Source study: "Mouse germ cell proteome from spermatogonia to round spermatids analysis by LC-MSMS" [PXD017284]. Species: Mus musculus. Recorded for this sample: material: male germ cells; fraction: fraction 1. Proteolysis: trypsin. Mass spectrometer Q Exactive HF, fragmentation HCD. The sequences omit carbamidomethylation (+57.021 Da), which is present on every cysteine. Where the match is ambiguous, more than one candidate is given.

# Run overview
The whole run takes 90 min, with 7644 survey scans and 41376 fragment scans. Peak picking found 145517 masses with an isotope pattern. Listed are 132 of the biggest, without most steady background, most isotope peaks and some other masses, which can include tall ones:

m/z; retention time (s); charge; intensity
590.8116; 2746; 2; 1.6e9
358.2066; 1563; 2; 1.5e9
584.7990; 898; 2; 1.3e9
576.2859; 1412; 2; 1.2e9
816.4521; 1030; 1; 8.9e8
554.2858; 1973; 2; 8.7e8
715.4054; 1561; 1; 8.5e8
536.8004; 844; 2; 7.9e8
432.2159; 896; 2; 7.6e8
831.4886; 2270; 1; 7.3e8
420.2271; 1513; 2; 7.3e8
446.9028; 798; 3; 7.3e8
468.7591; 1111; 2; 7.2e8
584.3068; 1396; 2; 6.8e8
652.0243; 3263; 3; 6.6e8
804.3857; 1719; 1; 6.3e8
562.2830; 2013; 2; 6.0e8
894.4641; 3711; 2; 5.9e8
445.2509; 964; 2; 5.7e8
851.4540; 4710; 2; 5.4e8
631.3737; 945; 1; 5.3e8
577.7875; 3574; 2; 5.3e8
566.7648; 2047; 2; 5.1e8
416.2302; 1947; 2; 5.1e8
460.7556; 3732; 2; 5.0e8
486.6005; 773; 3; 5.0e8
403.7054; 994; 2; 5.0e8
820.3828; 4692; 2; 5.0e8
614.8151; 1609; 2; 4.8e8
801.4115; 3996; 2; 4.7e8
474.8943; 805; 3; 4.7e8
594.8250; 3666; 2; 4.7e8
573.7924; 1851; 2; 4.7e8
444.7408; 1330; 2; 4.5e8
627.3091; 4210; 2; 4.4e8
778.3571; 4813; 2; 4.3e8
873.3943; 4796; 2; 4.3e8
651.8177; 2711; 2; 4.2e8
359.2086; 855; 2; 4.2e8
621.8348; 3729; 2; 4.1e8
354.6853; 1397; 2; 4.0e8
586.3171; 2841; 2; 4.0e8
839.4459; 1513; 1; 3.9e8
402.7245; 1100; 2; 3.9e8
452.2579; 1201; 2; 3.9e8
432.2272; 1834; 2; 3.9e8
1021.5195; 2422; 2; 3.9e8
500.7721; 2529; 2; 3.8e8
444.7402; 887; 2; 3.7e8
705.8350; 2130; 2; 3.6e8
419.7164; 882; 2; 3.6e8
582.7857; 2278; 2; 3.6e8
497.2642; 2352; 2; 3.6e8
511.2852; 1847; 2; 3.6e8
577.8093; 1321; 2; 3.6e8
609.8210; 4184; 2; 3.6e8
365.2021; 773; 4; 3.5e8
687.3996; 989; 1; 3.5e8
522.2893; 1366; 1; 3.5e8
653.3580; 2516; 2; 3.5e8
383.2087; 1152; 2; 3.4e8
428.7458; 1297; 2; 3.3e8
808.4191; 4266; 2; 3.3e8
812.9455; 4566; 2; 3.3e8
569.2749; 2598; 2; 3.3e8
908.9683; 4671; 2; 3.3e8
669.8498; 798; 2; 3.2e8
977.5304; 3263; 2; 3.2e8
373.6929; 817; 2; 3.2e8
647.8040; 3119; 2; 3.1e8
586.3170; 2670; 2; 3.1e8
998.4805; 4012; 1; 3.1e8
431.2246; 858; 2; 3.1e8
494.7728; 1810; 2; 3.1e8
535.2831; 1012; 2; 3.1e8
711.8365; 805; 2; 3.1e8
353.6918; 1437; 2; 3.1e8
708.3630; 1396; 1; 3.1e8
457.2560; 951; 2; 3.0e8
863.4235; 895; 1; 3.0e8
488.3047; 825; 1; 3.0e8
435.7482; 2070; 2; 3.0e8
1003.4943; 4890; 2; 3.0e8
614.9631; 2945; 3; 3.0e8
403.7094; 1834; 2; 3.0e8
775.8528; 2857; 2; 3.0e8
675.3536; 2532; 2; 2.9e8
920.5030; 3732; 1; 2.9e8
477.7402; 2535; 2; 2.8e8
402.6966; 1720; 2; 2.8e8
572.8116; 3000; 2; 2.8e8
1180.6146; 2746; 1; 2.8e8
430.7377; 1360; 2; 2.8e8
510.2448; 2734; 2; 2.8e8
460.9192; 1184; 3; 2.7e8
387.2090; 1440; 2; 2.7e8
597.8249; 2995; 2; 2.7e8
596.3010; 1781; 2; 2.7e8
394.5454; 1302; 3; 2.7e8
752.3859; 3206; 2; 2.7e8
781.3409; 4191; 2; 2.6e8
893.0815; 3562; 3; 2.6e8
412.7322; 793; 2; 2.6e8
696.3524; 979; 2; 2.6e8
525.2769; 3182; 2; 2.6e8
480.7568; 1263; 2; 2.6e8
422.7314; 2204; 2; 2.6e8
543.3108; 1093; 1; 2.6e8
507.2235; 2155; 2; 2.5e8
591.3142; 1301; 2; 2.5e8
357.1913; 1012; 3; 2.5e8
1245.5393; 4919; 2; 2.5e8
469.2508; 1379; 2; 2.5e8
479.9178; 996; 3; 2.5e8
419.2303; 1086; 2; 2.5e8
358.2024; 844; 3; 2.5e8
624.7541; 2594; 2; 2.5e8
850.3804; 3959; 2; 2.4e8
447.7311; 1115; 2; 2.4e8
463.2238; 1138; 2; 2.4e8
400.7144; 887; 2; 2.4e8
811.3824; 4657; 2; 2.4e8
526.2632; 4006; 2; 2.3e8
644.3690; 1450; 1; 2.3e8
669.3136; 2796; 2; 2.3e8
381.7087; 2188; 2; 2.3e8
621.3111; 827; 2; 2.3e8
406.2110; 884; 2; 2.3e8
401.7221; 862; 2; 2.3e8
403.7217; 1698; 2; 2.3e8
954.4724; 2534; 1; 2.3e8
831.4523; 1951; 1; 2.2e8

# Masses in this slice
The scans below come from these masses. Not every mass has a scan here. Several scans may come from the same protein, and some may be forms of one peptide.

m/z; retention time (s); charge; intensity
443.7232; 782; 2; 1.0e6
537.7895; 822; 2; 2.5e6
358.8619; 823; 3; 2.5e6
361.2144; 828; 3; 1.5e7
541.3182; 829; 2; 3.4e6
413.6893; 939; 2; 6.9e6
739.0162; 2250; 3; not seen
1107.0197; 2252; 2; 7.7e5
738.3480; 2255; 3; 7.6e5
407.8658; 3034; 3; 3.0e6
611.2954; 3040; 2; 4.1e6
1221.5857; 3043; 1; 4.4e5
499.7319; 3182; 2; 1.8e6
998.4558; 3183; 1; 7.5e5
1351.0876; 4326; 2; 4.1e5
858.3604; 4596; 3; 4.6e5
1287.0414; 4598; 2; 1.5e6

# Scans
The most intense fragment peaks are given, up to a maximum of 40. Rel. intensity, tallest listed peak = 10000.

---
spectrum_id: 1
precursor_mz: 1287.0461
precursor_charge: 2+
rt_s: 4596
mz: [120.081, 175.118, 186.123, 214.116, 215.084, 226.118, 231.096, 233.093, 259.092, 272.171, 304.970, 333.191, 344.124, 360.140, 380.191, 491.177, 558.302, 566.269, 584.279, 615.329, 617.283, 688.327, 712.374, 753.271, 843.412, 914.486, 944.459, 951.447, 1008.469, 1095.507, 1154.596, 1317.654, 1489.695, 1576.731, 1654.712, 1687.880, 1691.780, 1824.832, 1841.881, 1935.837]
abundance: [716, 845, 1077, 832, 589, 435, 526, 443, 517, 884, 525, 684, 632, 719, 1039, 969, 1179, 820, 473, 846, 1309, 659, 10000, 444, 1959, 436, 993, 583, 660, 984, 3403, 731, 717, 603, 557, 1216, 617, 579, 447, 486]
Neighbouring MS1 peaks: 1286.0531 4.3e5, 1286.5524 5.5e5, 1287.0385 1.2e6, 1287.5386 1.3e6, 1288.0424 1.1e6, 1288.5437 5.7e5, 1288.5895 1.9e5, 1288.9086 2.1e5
Interpreted peaks:
333.191  y2 +WK
558.302  y4 +PQ
615.329  y5 +G
712.374  y6 +P
843.412  y7 +M
944.459  y8 +T
1154.596  y10 +PL
1317.654  y11 +Y
1489.695  y13 +GD
1576.731  y14 +S
1691.780  y15 +D
1935.837  y17 +DE
233.093  b2 +MT
491.177  b4 +EE
753.271  b6 +FD
215.084  b2-H2O
344.124  b3-H2O
226.118  PQ internal
231.096  TE internal
259.092  EE internal
360.140  TEE internal
380.191  PGPQ internal
566.269  PGPQW internal
120.081  imm(F)
Top candidate: MTEEFDEDSGDYPLTMPGPQWK, probable
Source protein: Cohesin subunit SA-1 (Stag1, Q9D3E6)

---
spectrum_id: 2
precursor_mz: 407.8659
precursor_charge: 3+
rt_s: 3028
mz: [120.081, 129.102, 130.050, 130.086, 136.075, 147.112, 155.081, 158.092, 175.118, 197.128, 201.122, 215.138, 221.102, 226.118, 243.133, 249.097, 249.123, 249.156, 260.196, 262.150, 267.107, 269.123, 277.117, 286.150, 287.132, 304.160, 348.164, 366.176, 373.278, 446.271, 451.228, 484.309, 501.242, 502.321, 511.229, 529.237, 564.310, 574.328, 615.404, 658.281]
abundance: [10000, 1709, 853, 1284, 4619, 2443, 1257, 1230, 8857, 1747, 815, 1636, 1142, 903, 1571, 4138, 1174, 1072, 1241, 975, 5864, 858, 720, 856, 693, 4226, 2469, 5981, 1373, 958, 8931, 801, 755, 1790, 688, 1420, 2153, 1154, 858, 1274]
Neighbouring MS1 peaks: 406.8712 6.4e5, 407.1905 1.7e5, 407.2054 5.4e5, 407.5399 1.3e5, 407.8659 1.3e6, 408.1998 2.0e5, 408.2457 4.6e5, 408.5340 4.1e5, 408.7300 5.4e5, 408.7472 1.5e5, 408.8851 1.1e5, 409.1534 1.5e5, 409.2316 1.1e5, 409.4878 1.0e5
Interpreted peaks:
175.118  y1 +R
304.160  y2 +E
451.228  y3 +F
226.118  y3++
564.310  y4 +L
267.107  b2 +EH
366.176  b3 +V
529.237  b4 +Y
658.281  b5 +E
158.092  y1-NH3
286.150  y2-H2O
287.132  y2-NH3
249.097  b2-H2O
348.164  b3-H2O
511.229  b4-H2O
501.242  a4
215.138  EL-CO internal
243.133  EL internal
249.123  FE-CO internal
277.117  FE internal
120.081  imm(F)
136.075  imm(Y)
Top candidate: EHVYELFER, secure
Source protein: Spliceosome associated factor 3, U4/U6 recycling protein (Sart3, Q9JLI8)

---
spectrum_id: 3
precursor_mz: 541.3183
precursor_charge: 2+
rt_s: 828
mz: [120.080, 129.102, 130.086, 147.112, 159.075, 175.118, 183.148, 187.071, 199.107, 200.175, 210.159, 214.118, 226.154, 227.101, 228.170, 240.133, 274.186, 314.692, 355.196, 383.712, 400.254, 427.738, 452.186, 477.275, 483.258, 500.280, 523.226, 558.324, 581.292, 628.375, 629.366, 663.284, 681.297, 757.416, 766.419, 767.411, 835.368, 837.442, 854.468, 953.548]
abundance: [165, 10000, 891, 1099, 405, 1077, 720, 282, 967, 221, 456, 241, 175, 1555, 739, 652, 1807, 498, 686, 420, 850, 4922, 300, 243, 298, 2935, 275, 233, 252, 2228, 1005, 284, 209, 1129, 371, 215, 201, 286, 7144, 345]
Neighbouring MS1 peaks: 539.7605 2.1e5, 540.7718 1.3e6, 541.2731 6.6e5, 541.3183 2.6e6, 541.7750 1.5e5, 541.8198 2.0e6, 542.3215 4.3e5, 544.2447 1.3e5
Interpreted peaks:
175.118  y1 +R
274.186  y2 +V
500.280  y4 +PE
628.375  y5 +K
314.692  y5++
757.416  y6 +E
854.468  y7 +P
427.738  y7++
477.275  y8++ +V
228.170  b2 +KV
483.258  y4-NH3
837.442  y7-NH3
210.159  b2-H2O
200.175  a2
199.107  PE-CO internal
226.154  KP internal
227.101  PE internal
355.196  PEK internal
581.292  PEKPE internal
Top candidate: KVPEKPEVR, secure
Source protein: Spliceosome associated factor 3, U4/U6 recycling protein (Sart3, Q9JLI8)

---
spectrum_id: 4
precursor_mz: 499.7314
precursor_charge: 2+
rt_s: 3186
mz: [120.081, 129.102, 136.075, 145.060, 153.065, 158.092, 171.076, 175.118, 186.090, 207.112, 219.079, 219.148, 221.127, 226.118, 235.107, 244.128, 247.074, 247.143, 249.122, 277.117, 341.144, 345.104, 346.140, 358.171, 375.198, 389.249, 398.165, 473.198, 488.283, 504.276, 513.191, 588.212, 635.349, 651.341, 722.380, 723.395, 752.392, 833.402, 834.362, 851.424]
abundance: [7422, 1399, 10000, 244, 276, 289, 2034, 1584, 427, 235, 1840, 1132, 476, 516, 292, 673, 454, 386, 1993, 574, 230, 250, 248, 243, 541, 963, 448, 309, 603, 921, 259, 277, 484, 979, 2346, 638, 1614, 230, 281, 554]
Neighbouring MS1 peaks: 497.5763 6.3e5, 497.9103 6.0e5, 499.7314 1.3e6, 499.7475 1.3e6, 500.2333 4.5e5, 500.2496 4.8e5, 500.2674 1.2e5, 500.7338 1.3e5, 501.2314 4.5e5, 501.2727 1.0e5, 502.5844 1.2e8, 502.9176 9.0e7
Interpreted peaks:
175.118  y1 +R
389.249  y3 +TL
504.276  y4 +D
651.341  y5 +F
752.392  y6 +T
247.074  b2 +DM
158.092  y1-NH3
244.128  y4-NH3++
219.079  a2
120.081  imm(F)
Top candidate: DMTFDTLR, secure
Source protein: Membrane magnesium transporter 2 (Mmgt2, Q8R3L0)
Likely also present: FESFLAER/2 at m/z 499.75, with b2 277.117, y3 375.198, y4 488.283, y5 635.349, y6 722.380, y7 851.424

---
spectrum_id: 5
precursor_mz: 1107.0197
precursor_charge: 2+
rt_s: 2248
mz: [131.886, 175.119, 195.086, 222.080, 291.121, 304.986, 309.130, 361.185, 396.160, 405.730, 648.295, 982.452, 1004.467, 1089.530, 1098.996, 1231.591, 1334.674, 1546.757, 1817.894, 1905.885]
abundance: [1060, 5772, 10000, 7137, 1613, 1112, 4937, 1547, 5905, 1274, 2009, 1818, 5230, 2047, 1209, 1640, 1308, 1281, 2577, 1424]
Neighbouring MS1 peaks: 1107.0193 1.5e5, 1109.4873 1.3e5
Interpreted peaks:
175.119  y1 +R
361.185  y3 +AD
648.295  y6 +GTE
1004.467  y10
1231.591  y12 +QV
1546.757  y15 +TTL
1817.894  y18 +PSS
195.086  b2 +GH
309.130  b3 +N
396.160  b4 +S
982.452  b10
291.121  b3-H2O
1905.885  b20-H2O
Top candidate: GHNSPSSTTLQVGVAEGTEADR, probable
Source protein: Multiple ankyrin repeats single KH domain binding protein 3 (Maskbp3, F6RUI8)

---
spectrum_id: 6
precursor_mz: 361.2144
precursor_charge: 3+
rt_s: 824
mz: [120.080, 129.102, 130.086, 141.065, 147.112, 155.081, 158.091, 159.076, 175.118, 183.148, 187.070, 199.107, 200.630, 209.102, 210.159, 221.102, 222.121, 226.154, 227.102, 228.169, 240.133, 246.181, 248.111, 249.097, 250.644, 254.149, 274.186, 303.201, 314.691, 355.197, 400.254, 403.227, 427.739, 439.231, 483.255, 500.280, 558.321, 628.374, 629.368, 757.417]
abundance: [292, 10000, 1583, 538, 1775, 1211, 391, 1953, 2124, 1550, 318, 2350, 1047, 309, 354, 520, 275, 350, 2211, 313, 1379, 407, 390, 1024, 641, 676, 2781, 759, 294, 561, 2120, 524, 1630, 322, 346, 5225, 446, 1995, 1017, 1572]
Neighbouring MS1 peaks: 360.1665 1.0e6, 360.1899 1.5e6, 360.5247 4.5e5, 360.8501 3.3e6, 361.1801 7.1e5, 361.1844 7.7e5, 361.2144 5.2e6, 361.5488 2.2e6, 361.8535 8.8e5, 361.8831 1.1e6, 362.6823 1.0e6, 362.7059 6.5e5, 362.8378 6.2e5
Same neutral mass as scan 3, in a different charge state and at about the same time. The peaks in common include that scan's b2, y1, y2, y4, y5, y5++, y6 and y7++.
Interpreted peaks:
175.118  y1 +R
274.186  y2 +V
403.227  y3 +E
500.280  y4 +P
250.644  y4++
628.374  y5 +K
314.691  y5++
757.417  y6 +E
427.739  y7++ +P
228.169  b2 +KV
158.091  y1-NH3
483.255  y4-NH3
210.159  b2-H2O
355.197  PEK internal
Top candidate: KVPEKPEVR, secure
Source protein: Spliceosome associated factor 3, U4/U6 recycling protein (Sart3, Q9JLI8)

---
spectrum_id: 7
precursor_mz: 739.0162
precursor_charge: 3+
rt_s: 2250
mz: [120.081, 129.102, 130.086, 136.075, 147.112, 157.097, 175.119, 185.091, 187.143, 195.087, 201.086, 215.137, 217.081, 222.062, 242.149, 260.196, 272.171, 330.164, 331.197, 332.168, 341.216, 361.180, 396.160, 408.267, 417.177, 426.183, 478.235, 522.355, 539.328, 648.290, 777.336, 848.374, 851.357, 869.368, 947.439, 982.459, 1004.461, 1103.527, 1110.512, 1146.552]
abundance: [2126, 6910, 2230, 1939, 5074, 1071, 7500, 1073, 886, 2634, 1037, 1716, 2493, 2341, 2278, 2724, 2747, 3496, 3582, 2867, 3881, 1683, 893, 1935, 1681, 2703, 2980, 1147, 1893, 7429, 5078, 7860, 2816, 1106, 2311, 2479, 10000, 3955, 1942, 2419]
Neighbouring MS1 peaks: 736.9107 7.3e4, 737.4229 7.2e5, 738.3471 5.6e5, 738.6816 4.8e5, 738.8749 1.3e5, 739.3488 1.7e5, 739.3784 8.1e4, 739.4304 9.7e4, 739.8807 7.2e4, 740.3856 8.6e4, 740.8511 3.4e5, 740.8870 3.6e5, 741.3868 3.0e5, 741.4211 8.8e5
Interpreted peaks:
175.119  y1 +R
361.180  y3 +AD
648.290  y6 +GTE
777.336  y7 +E
848.374  y8 +A
947.439  y9 +V
1004.461  y10 +G
1103.527  y11 +V
195.087  b2 +GH
396.160  b4 +NS
869.368  b9
982.459  b10 +L
1110.512  b11 +Q
851.357  b9-H2O
426.183  b9-H2O++
129.102  VG-CO internal
157.097  VG internal
185.091  SP internal
187.143  TL-CO internal
201.086  AE internal
215.137  TL internal
242.149  LQ internal
341.216  LQV internal
Top candidate: GHNSPSSTTLQVGVAEGTEADR with an M+2 precursor, secure
Source protein: Multiple ankyrin repeats single KH domain binding protein 3 (Maskbp3, F6RUI8)

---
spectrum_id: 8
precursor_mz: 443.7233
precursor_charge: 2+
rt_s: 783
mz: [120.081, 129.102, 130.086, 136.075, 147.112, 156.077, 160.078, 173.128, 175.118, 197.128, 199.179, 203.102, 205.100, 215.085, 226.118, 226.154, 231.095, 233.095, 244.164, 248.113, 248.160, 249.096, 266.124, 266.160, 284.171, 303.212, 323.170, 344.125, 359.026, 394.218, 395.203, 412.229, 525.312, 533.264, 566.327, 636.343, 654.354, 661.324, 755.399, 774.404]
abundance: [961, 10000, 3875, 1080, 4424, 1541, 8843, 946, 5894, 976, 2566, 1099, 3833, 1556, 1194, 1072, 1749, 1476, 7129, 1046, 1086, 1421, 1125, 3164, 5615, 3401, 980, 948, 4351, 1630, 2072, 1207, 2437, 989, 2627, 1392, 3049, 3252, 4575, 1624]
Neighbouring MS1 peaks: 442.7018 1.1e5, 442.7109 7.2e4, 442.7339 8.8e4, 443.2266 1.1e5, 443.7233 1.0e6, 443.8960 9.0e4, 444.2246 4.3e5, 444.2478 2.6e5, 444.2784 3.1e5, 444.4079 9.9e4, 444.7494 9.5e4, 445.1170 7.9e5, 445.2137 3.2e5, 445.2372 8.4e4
Interpreted peaks:
147.112  y1 +K
284.171  y2 +H
412.229  y3 +Q
525.312  y4 +I
654.354  y5 +E
755.399  y6 +T
233.095  b2 +MT
129.102  y1-H2O
130.086  y1-NH3
266.160  y2-H2O
394.218  y3-H2O
395.203  y3-NH3
636.343  y5-H2O
215.085  b2-H2O
344.125  b3-H2O
205.100  a2
Top candidate: MTEIQHK, secure
Source protein: ATP-dependent RNA helicase DDX18 (Ddx18, Q8K363)

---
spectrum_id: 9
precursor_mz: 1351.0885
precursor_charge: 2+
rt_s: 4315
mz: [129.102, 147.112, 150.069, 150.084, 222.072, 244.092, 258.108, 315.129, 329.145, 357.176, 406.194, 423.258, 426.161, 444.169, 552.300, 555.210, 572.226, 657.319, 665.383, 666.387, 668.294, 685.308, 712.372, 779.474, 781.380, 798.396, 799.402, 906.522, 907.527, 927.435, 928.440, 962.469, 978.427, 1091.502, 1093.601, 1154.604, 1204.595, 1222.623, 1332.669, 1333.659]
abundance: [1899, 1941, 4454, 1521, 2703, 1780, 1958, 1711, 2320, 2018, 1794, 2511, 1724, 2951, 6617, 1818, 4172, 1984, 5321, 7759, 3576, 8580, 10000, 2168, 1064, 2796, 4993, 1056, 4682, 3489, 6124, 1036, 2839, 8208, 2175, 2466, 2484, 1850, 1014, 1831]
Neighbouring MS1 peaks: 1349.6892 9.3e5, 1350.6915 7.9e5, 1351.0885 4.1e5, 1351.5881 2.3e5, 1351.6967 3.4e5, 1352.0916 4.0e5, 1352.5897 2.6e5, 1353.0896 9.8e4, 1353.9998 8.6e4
Interpreted peaks:
147.112  y1 +K
712.372  y6
1154.604  y10
129.102  y1-H2O
927.435  y8-NH3
Top candidate: KMTEEFDEDSGDYPLTMPGPQWK, uncertain
Source protein: Cohesin subunit SA-1 (Stag1, Q9D3E6), if the peptide is right

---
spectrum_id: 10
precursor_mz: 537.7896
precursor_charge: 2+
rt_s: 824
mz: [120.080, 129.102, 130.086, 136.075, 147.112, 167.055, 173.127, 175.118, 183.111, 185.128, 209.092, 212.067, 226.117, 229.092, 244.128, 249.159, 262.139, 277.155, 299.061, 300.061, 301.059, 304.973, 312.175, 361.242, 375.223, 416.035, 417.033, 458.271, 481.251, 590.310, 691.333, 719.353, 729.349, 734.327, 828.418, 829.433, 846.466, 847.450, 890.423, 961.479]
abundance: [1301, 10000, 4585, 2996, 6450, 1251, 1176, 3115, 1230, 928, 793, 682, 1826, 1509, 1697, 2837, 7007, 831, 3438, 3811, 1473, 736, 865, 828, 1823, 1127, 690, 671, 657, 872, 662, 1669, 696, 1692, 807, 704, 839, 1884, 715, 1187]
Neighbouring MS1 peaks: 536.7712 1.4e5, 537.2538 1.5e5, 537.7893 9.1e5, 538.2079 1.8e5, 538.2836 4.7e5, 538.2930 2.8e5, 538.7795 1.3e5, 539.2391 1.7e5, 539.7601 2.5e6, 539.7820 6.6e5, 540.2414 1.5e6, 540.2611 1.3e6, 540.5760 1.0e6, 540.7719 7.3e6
Interpreted peaks:
147.112  y1 +K
361.242  y3 +TL
590.310  y5 +ND
719.353  y6 +E
847.450  y7 +K
961.479  y8 +N
481.251  y8++
129.102  y1-H2O
130.086  y1-NH3
829.433  y7-H2O
Top candidate: LNKENDTLK, secure
Source protein: Golgi reassembly-stacking protein 1 (Gorasp1, Q91X51)

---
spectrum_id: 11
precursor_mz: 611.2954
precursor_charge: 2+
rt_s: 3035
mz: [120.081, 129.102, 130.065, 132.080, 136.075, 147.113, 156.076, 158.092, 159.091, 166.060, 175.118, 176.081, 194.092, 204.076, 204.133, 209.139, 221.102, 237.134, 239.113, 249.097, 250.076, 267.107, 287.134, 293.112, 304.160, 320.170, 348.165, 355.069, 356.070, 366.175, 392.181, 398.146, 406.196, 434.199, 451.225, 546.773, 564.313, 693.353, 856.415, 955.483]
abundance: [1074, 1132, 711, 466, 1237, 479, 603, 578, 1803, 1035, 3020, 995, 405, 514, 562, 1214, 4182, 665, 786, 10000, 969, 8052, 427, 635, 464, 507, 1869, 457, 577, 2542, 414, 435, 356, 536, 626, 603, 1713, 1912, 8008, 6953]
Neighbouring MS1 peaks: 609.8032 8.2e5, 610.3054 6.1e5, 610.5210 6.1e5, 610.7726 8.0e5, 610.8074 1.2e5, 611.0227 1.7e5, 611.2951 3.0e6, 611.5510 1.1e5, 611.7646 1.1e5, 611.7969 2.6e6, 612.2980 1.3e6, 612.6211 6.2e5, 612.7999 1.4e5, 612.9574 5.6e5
Same neutral mass as scan 2, in a different charge state and at about the same time. The peaks in common include that scan's b2, b3, y1, y2, y3 and y4.
Interpreted peaks:
175.118  y1 +R
304.160  y2 +E
451.225  y3 +F
564.313  y4 +L
693.353  y5 +E
856.415  y6 +Y
955.483  y7 +V
546.773  y8++ +H
267.107  b2 +EH
366.175  b3 +V
158.092  y1-NH3
287.134  y2-NH3
434.199  y3-NH3
249.097  b2-H2O
348.165  b3-H2O
239.113  a2
209.139  HV-CO internal
237.134  HV internal
293.112  YE internal
392.181  VYE internal
406.196  YEL internal
120.081  imm(F)
136.075  imm(Y)
Top candidate: EHVYELFER, secure
Source protein: Spliceosome associated factor 3, U4/U6 recycling protein (Sart3, Q9JLI8)

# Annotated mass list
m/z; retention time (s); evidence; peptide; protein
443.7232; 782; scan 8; MTEIQHK; Ddx18
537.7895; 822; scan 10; LNKENDTLK; Gorasp1
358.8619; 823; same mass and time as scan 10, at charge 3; LNKENDTLK; Gorasp1
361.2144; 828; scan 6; KVPEKPEVR; Sart3
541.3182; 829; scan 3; KVPEKPEVR; Sart3
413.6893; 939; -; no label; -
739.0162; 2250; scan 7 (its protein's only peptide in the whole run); GHNSPSSTTLQVGVAEGTEADR with an M+2 precursor; Maskbp3 (rests on one peptide)
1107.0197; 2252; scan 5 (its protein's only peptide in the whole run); GHNSPSSTTLQVGVAEGTEADR; Maskbp3 (rests on one peptide)
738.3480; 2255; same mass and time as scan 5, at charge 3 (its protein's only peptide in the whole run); GHNSPSSTTLQVGVAEGTEADR; Maskbp3 (rests on one peptide)
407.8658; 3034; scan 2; EHVYELFER; Sart3
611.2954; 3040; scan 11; EHVYELFER; Sart3
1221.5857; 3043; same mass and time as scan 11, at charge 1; EHVYELFER; Sart3
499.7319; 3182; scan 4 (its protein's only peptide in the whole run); DMTFDTLR; Mmgt2 (rests on one peptide)
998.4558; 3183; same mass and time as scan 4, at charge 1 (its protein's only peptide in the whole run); DMTFDTLR; Mmgt2 (rests on one peptide)
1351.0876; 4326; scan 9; KMTEEFDEDSGDYPLTMPGPQWK (uncertain); Stag1, if the peptide is right
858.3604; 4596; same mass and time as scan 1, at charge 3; MTEEFDEDSGDYPLTMPGPQWK; Stag1
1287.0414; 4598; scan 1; MTEEFDEDSGDYPLTMPGPQWK; Stag1

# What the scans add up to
- Scans 2, 3, 6 and 11: 2 peptides of Spliceosome associated factor 3, U4/U6 recycling protein (Sart3, Q9JLI8). These scans cover residues 168-176 and 882-890 of its 962 residues.